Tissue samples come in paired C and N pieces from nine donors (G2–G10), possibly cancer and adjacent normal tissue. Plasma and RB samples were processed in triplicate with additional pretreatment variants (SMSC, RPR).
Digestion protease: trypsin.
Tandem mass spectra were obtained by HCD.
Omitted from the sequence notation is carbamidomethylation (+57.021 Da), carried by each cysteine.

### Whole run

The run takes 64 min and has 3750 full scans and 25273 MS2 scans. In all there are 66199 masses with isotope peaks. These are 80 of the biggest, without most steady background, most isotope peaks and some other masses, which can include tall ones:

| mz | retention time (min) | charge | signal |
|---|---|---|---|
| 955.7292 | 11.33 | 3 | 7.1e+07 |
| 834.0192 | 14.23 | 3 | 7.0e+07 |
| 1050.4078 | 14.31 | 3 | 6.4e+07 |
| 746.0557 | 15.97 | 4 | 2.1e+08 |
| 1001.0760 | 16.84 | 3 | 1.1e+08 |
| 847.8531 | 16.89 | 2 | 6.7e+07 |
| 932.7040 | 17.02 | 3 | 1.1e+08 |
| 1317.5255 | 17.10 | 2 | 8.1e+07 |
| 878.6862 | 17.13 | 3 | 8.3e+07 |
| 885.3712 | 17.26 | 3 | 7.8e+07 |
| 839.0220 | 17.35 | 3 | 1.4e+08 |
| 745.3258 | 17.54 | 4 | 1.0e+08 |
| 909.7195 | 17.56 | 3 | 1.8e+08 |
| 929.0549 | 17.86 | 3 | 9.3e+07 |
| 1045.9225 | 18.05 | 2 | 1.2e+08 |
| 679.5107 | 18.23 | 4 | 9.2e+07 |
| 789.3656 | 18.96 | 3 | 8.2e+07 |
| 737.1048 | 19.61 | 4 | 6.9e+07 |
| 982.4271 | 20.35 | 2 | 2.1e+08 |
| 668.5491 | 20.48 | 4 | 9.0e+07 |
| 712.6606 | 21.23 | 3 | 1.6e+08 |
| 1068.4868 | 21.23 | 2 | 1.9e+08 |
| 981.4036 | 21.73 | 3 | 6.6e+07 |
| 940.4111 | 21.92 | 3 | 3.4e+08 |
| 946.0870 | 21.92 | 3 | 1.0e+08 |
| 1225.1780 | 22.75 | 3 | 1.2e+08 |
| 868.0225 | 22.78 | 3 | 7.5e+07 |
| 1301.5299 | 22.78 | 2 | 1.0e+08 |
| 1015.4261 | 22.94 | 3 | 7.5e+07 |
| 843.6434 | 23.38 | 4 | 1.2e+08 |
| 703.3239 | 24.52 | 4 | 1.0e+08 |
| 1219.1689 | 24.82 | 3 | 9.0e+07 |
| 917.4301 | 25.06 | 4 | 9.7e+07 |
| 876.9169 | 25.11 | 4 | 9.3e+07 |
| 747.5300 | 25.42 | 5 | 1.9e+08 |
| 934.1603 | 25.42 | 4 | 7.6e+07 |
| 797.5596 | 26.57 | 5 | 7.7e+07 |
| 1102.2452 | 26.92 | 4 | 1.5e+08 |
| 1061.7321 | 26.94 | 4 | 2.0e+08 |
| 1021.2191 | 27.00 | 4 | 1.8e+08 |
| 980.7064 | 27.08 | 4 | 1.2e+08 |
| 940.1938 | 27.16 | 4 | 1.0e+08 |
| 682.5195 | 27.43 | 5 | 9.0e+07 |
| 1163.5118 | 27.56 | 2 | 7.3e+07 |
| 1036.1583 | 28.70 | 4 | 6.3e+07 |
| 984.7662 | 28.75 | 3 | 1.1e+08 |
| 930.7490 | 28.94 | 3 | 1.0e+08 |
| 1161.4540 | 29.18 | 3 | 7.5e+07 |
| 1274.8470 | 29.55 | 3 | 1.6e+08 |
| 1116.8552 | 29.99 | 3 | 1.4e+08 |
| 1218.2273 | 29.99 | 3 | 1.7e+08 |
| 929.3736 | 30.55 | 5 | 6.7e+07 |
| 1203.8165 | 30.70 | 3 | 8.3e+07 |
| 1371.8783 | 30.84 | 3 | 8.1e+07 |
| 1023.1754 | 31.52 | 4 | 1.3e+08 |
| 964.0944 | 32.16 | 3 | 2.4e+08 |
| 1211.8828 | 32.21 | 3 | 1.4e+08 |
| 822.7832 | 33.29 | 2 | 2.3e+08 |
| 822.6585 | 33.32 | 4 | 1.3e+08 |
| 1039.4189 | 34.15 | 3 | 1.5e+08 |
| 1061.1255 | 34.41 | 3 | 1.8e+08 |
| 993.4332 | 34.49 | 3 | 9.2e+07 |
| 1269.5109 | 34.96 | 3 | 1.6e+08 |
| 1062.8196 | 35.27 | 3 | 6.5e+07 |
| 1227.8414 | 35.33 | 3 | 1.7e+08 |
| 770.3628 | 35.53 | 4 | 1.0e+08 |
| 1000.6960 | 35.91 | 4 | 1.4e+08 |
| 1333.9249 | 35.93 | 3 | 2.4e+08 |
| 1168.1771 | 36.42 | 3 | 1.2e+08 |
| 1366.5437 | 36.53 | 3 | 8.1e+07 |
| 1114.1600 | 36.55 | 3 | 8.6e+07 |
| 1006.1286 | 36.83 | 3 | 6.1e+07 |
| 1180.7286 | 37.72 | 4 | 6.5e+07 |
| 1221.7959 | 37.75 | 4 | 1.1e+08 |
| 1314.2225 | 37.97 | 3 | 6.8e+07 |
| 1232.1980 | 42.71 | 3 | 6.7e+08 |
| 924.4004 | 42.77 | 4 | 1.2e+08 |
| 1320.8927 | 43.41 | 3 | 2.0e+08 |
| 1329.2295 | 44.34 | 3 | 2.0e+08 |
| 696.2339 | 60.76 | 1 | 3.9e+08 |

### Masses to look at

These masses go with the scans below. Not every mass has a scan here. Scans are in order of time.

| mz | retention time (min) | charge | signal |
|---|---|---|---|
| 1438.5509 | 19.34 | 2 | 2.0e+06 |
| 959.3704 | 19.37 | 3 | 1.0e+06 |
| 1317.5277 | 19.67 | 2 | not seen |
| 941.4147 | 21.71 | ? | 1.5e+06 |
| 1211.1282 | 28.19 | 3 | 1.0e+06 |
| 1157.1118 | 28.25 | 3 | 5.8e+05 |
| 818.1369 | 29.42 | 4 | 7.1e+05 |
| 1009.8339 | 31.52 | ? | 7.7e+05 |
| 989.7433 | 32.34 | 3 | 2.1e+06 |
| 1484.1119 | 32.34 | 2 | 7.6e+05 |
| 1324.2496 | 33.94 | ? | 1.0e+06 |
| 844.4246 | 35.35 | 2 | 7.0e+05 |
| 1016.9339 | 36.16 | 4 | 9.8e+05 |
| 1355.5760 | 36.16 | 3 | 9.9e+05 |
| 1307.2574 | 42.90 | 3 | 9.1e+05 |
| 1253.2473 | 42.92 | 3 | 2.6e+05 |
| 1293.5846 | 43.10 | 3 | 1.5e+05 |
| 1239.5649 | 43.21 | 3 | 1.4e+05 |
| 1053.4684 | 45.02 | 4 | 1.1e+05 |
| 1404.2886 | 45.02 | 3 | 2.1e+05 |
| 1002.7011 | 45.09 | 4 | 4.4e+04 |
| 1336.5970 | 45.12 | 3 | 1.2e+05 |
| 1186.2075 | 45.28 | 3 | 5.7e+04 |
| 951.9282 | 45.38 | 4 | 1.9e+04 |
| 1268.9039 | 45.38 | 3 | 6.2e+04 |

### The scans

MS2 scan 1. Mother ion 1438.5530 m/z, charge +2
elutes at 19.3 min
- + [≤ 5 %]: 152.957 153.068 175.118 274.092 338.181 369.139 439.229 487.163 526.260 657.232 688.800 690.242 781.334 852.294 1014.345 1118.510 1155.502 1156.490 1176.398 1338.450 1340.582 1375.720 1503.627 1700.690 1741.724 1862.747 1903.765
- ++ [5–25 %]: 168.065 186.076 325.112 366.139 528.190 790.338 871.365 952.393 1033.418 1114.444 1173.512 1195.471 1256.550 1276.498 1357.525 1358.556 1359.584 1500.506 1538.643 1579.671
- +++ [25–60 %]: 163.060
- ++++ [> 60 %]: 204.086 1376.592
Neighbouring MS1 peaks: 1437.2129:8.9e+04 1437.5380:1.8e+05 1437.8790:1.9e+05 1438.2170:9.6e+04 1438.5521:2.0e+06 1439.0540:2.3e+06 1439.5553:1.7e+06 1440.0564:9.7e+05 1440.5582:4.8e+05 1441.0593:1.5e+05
Fragment assignments: 175.118: y1 +R, 338.181: y2 +Y, 439.229: y3 +T, 526.260: y4 +S, 369.139: b3-H2O, 168.065: HexNAc-2H2O, 186.076: HexNAc-H2O, 204.086: HexNAc, 366.139: HexHexNAc, 528.190: Hex2HexNAc, 688.800: Y1 2+, 790.338: Y2 2+, 871.365: Y3 2+, 952.393: Y4 2+, 1033.418: Y5 2+, 1173.512: Y0, 1376.592: Y1, 1579.671: Y2, 1741.724: Y3, 1903.765: Y4
Top hit: EEQFN[+1702.5813]STYR, 0.90

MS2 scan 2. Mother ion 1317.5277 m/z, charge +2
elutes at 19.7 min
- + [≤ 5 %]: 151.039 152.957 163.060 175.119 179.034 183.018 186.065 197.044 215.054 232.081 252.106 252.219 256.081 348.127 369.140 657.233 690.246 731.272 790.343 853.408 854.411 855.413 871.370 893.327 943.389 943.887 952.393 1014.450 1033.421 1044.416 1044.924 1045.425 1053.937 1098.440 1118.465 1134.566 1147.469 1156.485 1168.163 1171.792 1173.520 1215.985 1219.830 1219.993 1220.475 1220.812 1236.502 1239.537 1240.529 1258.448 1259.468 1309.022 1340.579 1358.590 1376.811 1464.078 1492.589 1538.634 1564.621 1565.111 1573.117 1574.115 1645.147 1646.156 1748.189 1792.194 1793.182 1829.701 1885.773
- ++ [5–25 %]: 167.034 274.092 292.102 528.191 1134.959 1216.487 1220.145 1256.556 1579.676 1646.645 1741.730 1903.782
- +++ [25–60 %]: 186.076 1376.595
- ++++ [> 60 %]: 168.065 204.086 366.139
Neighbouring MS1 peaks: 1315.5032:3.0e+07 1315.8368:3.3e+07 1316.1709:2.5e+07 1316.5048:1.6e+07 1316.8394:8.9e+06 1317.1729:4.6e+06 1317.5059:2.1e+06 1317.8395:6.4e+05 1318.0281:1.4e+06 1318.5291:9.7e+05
Fragment assignments: -
Top hit: unidentified

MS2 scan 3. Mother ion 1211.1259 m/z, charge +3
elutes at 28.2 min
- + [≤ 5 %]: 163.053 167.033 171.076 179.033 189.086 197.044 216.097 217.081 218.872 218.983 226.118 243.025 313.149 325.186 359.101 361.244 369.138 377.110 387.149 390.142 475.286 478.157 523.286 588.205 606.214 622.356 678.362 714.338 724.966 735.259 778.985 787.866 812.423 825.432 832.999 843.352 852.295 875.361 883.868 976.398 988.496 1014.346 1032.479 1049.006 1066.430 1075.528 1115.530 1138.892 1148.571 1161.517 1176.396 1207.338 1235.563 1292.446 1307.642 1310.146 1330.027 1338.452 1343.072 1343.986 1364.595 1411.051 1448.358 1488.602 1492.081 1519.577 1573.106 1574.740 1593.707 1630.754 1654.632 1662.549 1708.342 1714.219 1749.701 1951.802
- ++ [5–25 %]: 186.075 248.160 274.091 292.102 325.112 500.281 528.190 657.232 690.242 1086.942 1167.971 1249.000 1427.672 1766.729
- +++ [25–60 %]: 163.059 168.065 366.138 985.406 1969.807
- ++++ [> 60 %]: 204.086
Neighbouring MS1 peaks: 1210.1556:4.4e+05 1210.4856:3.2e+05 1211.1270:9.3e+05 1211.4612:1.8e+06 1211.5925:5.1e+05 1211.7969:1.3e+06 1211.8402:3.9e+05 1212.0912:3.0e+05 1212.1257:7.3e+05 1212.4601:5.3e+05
Fragment assignments: 248.160: y2 +TK, 361.244: y3 +I, 475.286: y4 +N, 622.356: y5 +F, 1032.479: y8 +CSY, 1161.517: y9 +E, 217.081: b2 +DT, 377.110: b3 +C, 478.157: b4 +T, 606.214: b5 +Q, 735.259: b6 +E, 1292.446: b10, 1519.577: b12 +NI, 359.101: b3-H2O, 588.205: b5-H2O, 189.086: a2, 168.065: HexNAc-2H2O, 186.075: HexNAc-H2O, 204.086: HexNAc, 366.138: HexHexNAc, 528.190: Hex2HexNAc, 724.966: Y2 3+, 778.985: Y3 3+, 832.999: Y4 3+, 883.868: Y0 2+, 985.406: Y1 2+, 1086.942: Y2 2+, 1167.971: Y3 2+, 1249.000: Y4 2+, 1330.027: Y5 2+, 1766.729: Y0, 1969.807: Y1, 390.142: int CTQ
Top hit: DTCTQECSYFNITK, glycosylated (about 1865 Da of glycan, composition uncertain), 0.90

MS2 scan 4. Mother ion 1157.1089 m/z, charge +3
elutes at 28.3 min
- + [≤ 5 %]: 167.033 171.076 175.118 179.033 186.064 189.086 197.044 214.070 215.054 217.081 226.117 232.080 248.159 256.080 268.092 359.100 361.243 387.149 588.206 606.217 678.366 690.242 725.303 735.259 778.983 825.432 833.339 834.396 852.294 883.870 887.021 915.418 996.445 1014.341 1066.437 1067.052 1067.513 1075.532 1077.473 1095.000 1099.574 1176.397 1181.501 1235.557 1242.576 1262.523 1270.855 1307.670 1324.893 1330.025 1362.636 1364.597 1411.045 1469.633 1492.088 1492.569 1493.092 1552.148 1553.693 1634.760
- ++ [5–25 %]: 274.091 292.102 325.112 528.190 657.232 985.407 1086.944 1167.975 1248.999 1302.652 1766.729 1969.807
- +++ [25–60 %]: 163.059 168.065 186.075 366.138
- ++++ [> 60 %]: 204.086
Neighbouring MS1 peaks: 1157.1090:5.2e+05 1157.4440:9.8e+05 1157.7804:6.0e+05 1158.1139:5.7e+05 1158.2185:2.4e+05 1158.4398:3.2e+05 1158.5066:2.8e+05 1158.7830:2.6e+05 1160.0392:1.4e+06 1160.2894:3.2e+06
Fragment assignments: 248.159: y2 +TK, 361.243: y3 +I, 217.081: b2 +DT, 606.217: b5 +CTQ, 735.259: b6 +E, 359.100: b3-H2O, 588.206: b5-H2O, 189.086: a2, 168.065: HexNAc-2H2O, 186.075: HexNAc-H2O, 204.086: HexNAc, 366.138: HexHexNAc, 528.190: Hex2HexNAc, 778.983: Y3 3+, 883.870: Y0 2+, 887.021: Y5 3+, 985.407: Y1 2+, 1086.944: Y2 2+, 1167.975: Y3 2+, 1248.999: Y4 2+, 1330.025: Y5 2+, 1766.729: Y0, 1969.807: Y1
Top hit: DTCTQECSYFNITK carrying about 1703 Da of N-glycan of unsettled composition, 0.90

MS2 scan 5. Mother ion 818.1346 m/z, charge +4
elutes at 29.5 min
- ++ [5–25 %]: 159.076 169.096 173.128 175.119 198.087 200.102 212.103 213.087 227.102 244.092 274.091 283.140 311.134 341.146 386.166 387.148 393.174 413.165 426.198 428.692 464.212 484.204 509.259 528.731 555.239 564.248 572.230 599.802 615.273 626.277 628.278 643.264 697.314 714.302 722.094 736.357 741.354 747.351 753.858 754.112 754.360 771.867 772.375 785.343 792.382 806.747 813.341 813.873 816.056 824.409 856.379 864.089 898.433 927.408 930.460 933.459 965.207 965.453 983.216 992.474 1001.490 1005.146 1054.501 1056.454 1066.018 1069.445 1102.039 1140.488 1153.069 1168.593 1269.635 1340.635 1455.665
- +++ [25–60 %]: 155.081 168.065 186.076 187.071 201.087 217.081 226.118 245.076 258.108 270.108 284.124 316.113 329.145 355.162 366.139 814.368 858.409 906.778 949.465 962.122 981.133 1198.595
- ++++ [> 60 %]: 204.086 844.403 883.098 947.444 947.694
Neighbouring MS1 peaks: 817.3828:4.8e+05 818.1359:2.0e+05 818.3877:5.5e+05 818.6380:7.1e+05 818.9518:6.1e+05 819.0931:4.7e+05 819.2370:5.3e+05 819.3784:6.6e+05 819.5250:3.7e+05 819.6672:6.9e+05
Fragment assignments: 175.119: y1 +R, 1168.593: y11, 1340.635: y13 +GD, 1455.665: y14 +D, 792.382: y15 2+ +K, 1066.018: y21 2+, 858.409: y27 3+, 962.122: y30 3+ +PDV, 981.133: y31 3+ +G, 753.858: y32 4+ +A, 187.071: b2 +DA, 258.108: b3 +A, 329.145: b4 +A, 386.166: b5 +G, 697.314: b8 +PDV, 965.453: b22 2+, 311.134: b4-H2O, 159.076: a2, 813.873: precursor-NH3 4+, 754.112: y32 4+ isotope, 754.360: y32 4+ 2nd isotope
Top hit: DAAAGPDVGAAGDAPAPAPNKDGDAGVGSGHWELR, 0.90

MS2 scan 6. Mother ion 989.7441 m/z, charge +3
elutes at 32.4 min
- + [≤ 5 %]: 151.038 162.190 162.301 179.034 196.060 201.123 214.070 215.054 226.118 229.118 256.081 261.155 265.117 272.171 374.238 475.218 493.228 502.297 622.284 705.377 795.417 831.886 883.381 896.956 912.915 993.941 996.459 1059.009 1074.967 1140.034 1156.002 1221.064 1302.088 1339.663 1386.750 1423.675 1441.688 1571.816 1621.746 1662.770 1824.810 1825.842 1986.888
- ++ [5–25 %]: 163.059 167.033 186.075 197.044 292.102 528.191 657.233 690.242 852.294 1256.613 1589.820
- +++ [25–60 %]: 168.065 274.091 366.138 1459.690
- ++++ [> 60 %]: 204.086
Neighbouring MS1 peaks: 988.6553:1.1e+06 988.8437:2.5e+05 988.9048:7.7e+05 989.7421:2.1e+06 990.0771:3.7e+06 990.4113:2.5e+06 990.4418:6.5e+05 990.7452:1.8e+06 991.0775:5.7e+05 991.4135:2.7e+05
Fragment assignments: 261.155: y2 +NK, 374.238: y3 +L, 502.297: y5 +GA, 229.118: b2 +DI, 493.228: b4 +YT, 883.381: b8, 996.459: b9 +L, 475.218: b4-H2O, 622.284: b5-H2O, 201.123: a2, 168.065: HexNAc-2H2O, 186.075: HexNAc-H2O, 204.086: HexNAc, 274.091: NeuAc-H2O, 292.102: NeuAc, 366.138: HexHexNAc, 528.191: Hex2HexNAc, 657.233: HexHexNAcNeuAc, 831.886: Y2 2+, 912.915: Y3 2+, 993.941: Y4 2+, 1074.967: Y5 2+, 1256.613: Y0, 1459.690: Y1, 1662.770: Y2, 1824.810: Y3, 1986.888: Y4, 265.117: int YT
Top hit: DIYTFDGALN[+1710.5977]K, 0.90

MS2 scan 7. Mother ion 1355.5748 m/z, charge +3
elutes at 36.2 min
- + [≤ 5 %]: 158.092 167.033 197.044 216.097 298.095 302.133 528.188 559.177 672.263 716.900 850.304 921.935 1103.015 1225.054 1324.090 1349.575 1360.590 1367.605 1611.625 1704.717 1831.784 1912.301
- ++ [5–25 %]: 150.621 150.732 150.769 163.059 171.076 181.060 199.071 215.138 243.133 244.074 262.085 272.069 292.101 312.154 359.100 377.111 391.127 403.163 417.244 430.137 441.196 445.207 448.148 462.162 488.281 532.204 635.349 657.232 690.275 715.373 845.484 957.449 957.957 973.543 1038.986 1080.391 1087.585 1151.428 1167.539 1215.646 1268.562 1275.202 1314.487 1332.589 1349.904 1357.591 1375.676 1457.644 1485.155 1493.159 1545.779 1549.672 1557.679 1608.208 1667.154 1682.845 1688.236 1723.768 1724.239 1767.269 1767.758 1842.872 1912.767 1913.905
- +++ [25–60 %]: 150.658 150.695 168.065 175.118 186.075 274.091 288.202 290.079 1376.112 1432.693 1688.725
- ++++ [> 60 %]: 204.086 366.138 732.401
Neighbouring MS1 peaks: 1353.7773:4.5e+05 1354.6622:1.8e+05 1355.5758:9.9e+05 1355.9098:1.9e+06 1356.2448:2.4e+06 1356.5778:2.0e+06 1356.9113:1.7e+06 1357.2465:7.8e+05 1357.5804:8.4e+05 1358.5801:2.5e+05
Fragment assignments: 175.118: y1 +R, 288.202: y2 +L, 417.244: y3 +E, 488.281: y4 +A, 635.349: y5 +F, 732.401: y6 +P, 845.484: y7 +L, 973.543: y8 +Q, 1087.585: y9 +N, 1215.646: y10 +Q, 1375.676: y11 +C, 1432.693: y12 +G, 1545.779: y13 +L, 1682.845: y14 +H, 1842.872: y15 +C, 921.935: y15 2+, 1913.905: y16 +A, 957.449: y16 2+, 1038.986: y17 2+ +Y, 1103.015: y18 2+ +Q, 1167.539: y19 2+ +E, 1225.054: y20 2+ +D, 1268.562: y21 2+ +S, 1332.589: y22 2+ +Q, 1376.112: y23 2+ +S, 1457.644: y24 2+ +Y, 1493.159: y25 2+ +A, 1557.679: y26 2+ +E, 1608.208: y27 2+ +T, 1767.269: y30 2+ +SAC, 1831.784: y31 2+ +E, 243.133: b2 +LE, 403.163: b3 +C, 532.204: b4 +E, 690.275: b6 +SA, 850.304: b7 +C, 1080.391: b9 +TE, 1151.428: b10 +A, 1314.487: b11 +Y, 1667.154: b28 2+, 158.092: y1-NH3, 715.373: y6-NH3, 1324.090: y22-NH3 2+, 1367.605: y23-NH3 2+, 672.263: b6-H2O, 215.138: a2, 1349.575: precursor-H2O 3+, 1349.904: precursor-NH3 3+, 216.097: int SQ, 244.074: int CT-H2O, 262.085: int CT, 272.069: int EC-H2O, 290.079: int EC, 298.095: int CH, 302.133: int TEA, 359.100: int CES-H2O, 377.111: int CES, 391.127: int CTE, 445.207: int PFAE, 448.148: int CESA, 462.162: int ACTE, 957.957: y16 2+ isotope, 1767.758: y30 2+ isotope
Top hit: LECESACTEAYSQSDEQYACHLGCQNQLPFAELR, 0.99

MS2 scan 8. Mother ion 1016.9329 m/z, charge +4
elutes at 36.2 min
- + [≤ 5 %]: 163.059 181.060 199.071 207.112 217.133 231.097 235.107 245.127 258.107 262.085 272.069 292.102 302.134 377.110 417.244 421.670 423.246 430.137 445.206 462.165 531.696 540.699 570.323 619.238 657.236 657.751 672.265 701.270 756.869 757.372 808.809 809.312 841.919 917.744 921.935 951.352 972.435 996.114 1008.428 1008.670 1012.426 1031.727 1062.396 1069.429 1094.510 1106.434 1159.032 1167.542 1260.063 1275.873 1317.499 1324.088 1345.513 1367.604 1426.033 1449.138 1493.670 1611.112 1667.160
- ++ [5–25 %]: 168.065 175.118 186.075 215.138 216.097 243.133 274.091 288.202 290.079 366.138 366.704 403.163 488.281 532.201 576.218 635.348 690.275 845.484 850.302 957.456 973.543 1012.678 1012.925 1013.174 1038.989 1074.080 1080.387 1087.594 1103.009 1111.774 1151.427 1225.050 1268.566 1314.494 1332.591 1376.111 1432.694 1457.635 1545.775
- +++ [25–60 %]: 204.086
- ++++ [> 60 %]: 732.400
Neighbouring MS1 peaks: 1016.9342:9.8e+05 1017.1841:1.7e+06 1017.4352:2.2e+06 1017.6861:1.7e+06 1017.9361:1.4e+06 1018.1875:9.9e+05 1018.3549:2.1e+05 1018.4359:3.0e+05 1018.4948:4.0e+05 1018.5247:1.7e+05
The same neutral mass as scan 7, at another charge and at about the same time. Shared peaks include scan 7's y17 2+, y18 2+, y19 2+, y20 2+, y21 2+, y22 2+, y23 2+ and y24 2+.
Fragment assignments: 175.118: y1 +R, 288.202: y2 +L, 417.244: y3 +E, 488.281: y4 +A, 635.348: y5 +F, 732.400: y6 +P, 366.704: y6 2+, 845.484: y7 +L, 423.246: y7 2+, 973.543: y8 +Q, 1087.594: y9 +N, 1432.694: y12 +GCQ, 1545.775: y13 +L, 841.919: y14 2+ +H, 921.935: y15 2+ +C, 957.456: y16 2+ +A, 1038.989: y17 2+ +Y, 1103.009: y18 2+ +Q, 1167.542: y19 2+ +E, 1225.050: y20 2+ +D, 1268.566: y21 2+ +S, 1332.591: y22 2+ +Q, 1376.111: y23 2+ +S, 917.744: y23 3+, 1457.635: y24 2+ +Y, 243.133: b2 +LE, 403.163: b3 +C, 532.201: b4 +E, 619.238: b5 +S, 690.275: b6 +A, 850.302: b7 +C, 951.352: b8 +T, 1080.387: b9 +E, 1151.427: b10 +A, 1314.494: b11 +Y, 1345.513: b23 2+, 1667.160: b28 2+, 1094.510: y18-NH3 2+, 1159.032: y19-NH3 2+, 1260.063: y21-NH3 2+, 1324.088: y22-NH3 2+, 1367.604: y23-NH3 2+, 1449.138: y24-NH3 2+, 672.265: b6-H2O, 215.138: a2, 1012.426: precursor-H2O 4+, 1012.678: precursor-NH3 4+, 207.112: int AY-CO, 216.097: int SQ, 217.133: int PF-CO, 231.097: int TE, 235.107: int AY, 245.127: int PF, 258.107: int EQ, 262.085: int CT, 272.069: int EC-H2O, 290.079: int EC, 302.134: int TEA, 377.110: int CES, 445.206: int PFAE, 462.165: int ACTE, 1012.925: precursor-NH3 4+ isotope, 1013.174: precursor-NH3 4+ 2nd isotope
Top hit: LECESACTEAYSQSDEQYACHLGCQNQLPFAELR, 0.99

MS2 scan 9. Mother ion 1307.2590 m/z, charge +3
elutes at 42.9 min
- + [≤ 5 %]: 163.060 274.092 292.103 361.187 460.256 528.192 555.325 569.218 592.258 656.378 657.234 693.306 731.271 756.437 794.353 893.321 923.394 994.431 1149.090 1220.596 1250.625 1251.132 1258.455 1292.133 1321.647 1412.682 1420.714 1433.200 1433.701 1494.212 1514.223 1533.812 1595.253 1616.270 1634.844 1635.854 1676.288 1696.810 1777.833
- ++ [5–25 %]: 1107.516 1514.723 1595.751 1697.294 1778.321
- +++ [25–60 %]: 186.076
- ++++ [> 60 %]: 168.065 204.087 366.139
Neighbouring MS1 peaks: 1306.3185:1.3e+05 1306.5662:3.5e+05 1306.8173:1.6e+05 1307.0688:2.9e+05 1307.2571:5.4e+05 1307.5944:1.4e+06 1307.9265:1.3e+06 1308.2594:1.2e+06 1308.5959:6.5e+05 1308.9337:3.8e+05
Fragment assignments: 592.258: y5, 693.306: y6 +T, 794.353: y7 +T, 923.394: y8 +E, 994.431: y9 +A, 1107.516: y10 +L, 1220.596: y11 +I, 1321.647: y12 +T, 1420.714: y13 +V, 1533.812: y14 +I, 1634.844: y15 +T, 361.187: b3 +FVN, 460.256: b4 +V, 656.378: b6-H2O, 168.065: HexNAc-2H2O, 186.076: HexNAc-H2O, 204.087: HexNAc, 366.139: HexHexNAc, 528.192: Hex2HexNAc, 1149.090: Y1 2+, 1250.625: Y2 2+, 1412.682: Y4 2+, 1251.132: Y2 2+ isotope, 1635.854: y15 isotope
Top hit: FVNVTIVTILAETTSDNEK plus an N-glycan near 1826 Da; its composition is open, 0.90

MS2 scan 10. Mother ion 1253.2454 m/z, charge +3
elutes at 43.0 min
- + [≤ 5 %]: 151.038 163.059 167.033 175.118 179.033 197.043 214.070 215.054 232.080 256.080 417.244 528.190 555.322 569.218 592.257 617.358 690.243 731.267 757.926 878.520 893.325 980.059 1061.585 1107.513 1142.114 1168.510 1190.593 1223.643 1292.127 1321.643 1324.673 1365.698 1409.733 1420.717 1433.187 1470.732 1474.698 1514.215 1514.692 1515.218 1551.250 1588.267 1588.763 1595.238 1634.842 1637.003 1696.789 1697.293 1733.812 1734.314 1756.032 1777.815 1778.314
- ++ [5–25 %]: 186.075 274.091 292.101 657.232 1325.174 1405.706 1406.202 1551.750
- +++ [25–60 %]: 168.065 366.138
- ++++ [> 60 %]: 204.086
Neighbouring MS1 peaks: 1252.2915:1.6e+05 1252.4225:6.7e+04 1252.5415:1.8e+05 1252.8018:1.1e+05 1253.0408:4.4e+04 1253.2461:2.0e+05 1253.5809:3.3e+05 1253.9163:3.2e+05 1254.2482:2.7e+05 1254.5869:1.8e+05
Fragment assignments: -
Top hit: no confident match

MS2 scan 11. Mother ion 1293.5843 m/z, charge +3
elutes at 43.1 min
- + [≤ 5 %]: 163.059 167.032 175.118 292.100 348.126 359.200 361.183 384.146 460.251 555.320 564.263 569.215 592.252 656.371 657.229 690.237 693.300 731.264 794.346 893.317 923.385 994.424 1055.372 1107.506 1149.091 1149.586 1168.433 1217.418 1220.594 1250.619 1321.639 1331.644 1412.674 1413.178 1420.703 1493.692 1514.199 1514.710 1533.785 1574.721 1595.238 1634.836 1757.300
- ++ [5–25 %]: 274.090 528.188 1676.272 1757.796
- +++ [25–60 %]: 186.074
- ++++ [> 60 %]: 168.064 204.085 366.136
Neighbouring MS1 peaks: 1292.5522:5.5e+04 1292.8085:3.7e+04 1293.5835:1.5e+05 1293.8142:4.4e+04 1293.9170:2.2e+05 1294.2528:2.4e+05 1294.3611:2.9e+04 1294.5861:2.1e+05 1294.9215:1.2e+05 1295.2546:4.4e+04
Fragment assignments: 592.252: y5, 693.300: y6 +T, 794.346: y7 +T, 923.385: y8 +E, 994.424: y9 +A, 1107.506: y10 +L, 1220.594: y11 +I, 1321.639: y12 +T, 1420.703: y13 +V, 1533.785: y14 +I, 1634.836: y15 +T, 361.183: b3 +FVN, 460.251: b4 +V, 656.371: b6-H2O, 168.064: HexNAc-2H2O, 186.074: HexNAc-H2O, 204.085: HexNAc, 366.136: HexHexNAc, 528.188: Hex2HexNAc, 1149.091: Y1 2+, 1250.619: Y2 2+, 1331.644: Y3 2+, 1412.674: Y4 2+, 1493.692: Y5 2+, 1149.586: Y1 2+ isotope, 1413.178: Y4 2+ isotope
Top hit: FVNVTIVTILAETTSDNEK with an N-glycan of about 1785 Da, composition not settled, 0.90

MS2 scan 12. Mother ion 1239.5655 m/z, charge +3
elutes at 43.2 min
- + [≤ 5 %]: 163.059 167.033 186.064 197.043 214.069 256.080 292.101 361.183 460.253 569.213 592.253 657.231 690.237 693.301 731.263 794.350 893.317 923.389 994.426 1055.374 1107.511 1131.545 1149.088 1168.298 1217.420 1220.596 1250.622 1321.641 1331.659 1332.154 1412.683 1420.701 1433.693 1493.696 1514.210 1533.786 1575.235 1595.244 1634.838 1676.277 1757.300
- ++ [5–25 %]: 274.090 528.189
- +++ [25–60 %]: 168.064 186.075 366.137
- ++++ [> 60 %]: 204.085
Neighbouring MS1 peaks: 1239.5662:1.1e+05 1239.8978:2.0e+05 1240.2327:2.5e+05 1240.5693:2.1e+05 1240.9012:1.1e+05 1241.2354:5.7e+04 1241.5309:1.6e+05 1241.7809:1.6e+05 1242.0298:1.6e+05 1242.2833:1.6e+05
Fragment assignments: 592.253: y5, 693.301: y6 +T, 794.350: y7 +T, 923.389: y8 +E, 994.426: y9 +A, 1107.511: y10 +L, 1220.596: y11 +I, 1321.641: y12 +T, 1420.701: y13 +V, 1533.786: y14 +I, 1634.838: y15 +T, 361.183: b3 +FVN, 460.253: b4 +V, 168.064: HexNAc-2H2O, 186.075: HexNAc-H2O, 204.085: HexNAc, 366.137: HexHexNAc, 528.189: Hex2HexNAc, 1149.088: Y1 2+, 1250.622: Y2 2+, 1331.659: Y3 2+, 1412.683: Y4 2+, 1493.696: Y5 2+, 1332.154: Y3 2+ isotope
Top hit: FVNVTIVTILAETTSDNEK with an N-glycan of about 1623 Da, composition not settled, 0.90

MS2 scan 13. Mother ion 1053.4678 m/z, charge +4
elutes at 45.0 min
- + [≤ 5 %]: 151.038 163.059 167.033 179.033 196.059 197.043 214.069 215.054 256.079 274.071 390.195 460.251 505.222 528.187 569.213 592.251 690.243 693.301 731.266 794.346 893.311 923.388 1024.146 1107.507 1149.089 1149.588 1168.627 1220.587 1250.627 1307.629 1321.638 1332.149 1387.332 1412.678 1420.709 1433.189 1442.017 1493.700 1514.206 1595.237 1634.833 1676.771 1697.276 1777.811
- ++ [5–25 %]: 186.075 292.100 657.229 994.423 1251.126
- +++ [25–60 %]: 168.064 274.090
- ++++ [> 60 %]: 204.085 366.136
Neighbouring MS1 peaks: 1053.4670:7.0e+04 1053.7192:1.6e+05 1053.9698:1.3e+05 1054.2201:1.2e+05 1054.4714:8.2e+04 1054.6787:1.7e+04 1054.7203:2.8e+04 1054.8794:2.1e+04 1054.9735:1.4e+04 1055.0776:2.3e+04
Fragment assignments: 390.195: y3 +NEK, 505.222: y4 +D, 592.251: y5 +S, 693.301: y6 +T, 794.346: y7 +T, 923.388: y8 +E, 994.423: y9 +A, 1107.507: y10 +L, 1220.587: y11 +I, 1321.638: y12 +T, 1420.709: y13 +V, 1634.833: y15 +TI, 460.251: b4, 168.064: HexNAc-2H2O, 186.075: HexNAc-H2O, 204.085: HexNAc, 274.090: NeuAc-H2O, 292.100: NeuAc, 366.136: HexHexNAc, 528.187: Hex2HexNAc, 657.229: HexHexNAcNeuAc, 1149.089: Y1 2+, 1250.627: Y2 2+, 1412.678: Y4 2+, 1493.700: Y5 2+, 1149.588: Y1 2+ isotope, 1251.126: Y2 2+ isotope
Top hit: FVN[+2116.7564]VTIVTILAETTSDNEK, 0.90

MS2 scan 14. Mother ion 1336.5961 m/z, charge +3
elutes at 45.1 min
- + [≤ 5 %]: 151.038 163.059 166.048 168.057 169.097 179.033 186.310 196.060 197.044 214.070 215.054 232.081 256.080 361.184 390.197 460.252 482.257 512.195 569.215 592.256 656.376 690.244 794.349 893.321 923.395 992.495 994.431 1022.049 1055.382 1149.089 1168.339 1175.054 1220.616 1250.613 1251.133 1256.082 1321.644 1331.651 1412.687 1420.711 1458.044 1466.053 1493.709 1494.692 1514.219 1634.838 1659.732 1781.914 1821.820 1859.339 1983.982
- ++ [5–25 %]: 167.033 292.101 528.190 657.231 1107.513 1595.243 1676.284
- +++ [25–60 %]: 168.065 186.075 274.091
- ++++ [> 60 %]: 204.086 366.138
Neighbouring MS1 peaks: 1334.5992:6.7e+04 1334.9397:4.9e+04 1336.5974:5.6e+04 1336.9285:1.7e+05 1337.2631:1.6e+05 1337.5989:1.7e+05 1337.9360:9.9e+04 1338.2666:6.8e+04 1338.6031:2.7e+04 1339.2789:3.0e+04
Fragment assignments: 390.197: y3 +NEK, 592.256: y5 +SD, 794.349: y7 +TT, 923.395: y8 +E, 994.431: y9 +A, 1107.513: y10 +L, 1321.644: y12 +TI, 1420.711: y13 +V, 1634.838: y15 +TI, 361.184: b3 +FVN, 460.252: b4 +V, 656.376: b6-H2O, 168.065: HexNAc-2H2O, 186.075: HexNAc-H2O, 204.086: HexNAc, 274.091: NeuAc-H2O, 292.101: NeuAc, 366.138: HexHexNAc, 528.190: Hex2HexNAc, 657.231: HexHexNAcNeuAc, 1149.089: Y1 2+, 1250.613: Y2 2+, 1331.651: Y3 2+, 1412.687: Y4 2+, 1493.709: Y5 2+
Top hit: FVNVTIVTILAETTSDNEK carrying about 1914 Da of N-glycan of unsettled composition, 0.90

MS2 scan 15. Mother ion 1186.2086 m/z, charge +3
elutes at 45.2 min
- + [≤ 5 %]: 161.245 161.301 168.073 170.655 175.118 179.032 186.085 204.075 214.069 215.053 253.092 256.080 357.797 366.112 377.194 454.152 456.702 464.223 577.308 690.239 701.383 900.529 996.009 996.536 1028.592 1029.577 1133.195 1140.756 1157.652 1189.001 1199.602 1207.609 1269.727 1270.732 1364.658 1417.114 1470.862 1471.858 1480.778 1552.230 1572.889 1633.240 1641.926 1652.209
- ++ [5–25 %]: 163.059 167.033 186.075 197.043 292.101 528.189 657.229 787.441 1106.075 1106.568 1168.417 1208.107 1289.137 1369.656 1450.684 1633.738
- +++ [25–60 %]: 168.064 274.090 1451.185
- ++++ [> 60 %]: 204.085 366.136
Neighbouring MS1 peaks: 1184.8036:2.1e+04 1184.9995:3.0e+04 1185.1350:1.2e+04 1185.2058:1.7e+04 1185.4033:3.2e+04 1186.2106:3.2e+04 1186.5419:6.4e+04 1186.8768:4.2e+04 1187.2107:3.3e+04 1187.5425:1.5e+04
Fragment assignments: 175.118: y1 +R, 377.194: y3 +AM, 464.223: y4 +S, 577.308: y5 +L, 787.441: y7 +PL, 900.529: y8 +L, 1028.592: y9 +Q, 1269.727: y11 +LQ, 1641.926: y15, 253.092: b2 +DH, 168.064: HexNAc-2H2O, 186.075: HexNAc-H2O, 204.085: HexNAc, 274.090: NeuAc-H2O, 292.101: NeuAc, 366.136: HexHexNAc, 528.189: Hex2HexNAc, 657.229: HexHexNAcNeuAc, 1106.075: Y1 2+, 1207.609: Y2 2+, 1369.656: Y4 2+, 1450.684: Y5 2+, 186.085: int NA, 1106.568: Y1 2+ isotope, 1208.107: Y2 2+ isotope, 1270.732: y11 isotope, 1451.185: Y5 2+ isotope
Top hit: DHN[+1548.5448]ATSILQQLPLLSAMR, 0.90

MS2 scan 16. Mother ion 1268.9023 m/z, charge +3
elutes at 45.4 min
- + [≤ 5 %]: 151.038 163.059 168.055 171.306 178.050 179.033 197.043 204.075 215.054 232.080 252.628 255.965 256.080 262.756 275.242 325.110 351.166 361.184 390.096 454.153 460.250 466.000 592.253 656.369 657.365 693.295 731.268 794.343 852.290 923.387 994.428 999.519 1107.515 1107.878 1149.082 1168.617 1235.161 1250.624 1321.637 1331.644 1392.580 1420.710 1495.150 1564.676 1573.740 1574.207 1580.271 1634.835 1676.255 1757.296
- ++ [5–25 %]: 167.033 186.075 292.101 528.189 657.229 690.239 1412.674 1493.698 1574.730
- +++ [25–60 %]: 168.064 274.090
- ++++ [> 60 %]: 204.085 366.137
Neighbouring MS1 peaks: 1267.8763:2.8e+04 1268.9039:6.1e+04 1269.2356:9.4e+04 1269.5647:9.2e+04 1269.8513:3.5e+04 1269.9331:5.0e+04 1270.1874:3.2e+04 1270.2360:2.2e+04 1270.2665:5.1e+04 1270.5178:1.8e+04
Fragment assignments: 592.253: y5, 693.295: y6 +T, 794.343: y7 +T, 923.387: y8 +E, 994.428: y9 +A, 1107.515: y10 +L, 1321.637: y12 +TI, 1420.710: y13 +V, 1634.835: y15 +TI, 361.184: b3 +FVN, 460.250: b4 +V, 656.369: b6-H2O, 657.365: b6-NH3, 168.064: HexNAc-2H2O, 186.075: HexNAc-H2O, 204.085: HexNAc, 274.090: NeuAc-H2O, 292.101: NeuAc, 366.137: HexHexNAc, 528.189: Hex2HexNAc, 657.229: HexHexNAcNeuAc, 1149.082: Y1 2+, 1250.624: Y2 2+, 1331.644: Y3 2+, 1412.674: Y4 2+, 1493.698: Y5 2+
Top hit: FVN[+1710.5977]VTIVTILAETTSDNEK, 0.90

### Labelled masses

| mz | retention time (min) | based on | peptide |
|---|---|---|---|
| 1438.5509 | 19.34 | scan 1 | EEQFN[+1702.5813]STYR |
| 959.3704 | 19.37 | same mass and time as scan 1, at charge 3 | EEQFN[+1702.5813]STYR |
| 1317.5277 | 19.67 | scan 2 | no label |
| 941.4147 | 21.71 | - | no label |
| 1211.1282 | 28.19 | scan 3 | DTCTQECSYFNITK carrying about 1865 Da of N-glycan of unsettled composition |
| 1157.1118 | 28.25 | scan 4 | DTCTQECSYFNITK, glycosylated (about 1703 Da of glycan, composition uncertain) |
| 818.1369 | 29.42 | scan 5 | DAAAGPDVGAAGDAPAPAPNKDGDAGVGSGHWELR |
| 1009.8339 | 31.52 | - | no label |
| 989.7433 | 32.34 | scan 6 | DIYTFDGALN[+1710.5977]K |
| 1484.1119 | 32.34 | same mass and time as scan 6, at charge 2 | DIYTFDGALN[+1710.5977]K |
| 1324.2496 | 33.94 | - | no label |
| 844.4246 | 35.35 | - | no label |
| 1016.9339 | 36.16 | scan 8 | LECESACTEAYSQSDEQYACHLGCQNQLPFAELR |
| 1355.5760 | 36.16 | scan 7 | LECESACTEAYSQSDEQYACHLGCQNQLPFAELR |
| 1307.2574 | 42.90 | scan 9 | FVNVTIVTILAETTSDNEK plus an N-glycan near 1826 Da; its composition is open |
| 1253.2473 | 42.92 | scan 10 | no label |
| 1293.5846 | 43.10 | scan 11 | FVNVTIVTILAETTSDNEK, glycosylated (about 1785 Da of glycan, composition uncertain) |
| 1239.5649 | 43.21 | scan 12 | FVNVTIVTILAETTSDNEK with an N-glycan of about 1623 Da, composition not settled |
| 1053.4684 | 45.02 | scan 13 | FVN[+2116.7564]VTIVTILAETTSDNEK |
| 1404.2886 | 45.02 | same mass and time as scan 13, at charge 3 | FVN[+2116.7564]VTIVTILAETTSDNEK |
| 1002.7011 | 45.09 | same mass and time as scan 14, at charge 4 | FVNVTIVTILAETTSDNEK carrying about 1914 Da of N-glycan of unsettled composition |
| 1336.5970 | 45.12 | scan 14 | FVNVTIVTILAETTSDNEK with an N-glycan of about 1914 Da, composition not settled |
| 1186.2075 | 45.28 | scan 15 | DHN[+1548.5448]ATSILQQLPLLSAMR |
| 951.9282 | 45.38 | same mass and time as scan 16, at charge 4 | FVN[+1710.5977]VTIVTILAETTSDNEK |
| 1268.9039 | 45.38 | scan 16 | FVN[+1710.5977]VTIVTILAETTSDNEK |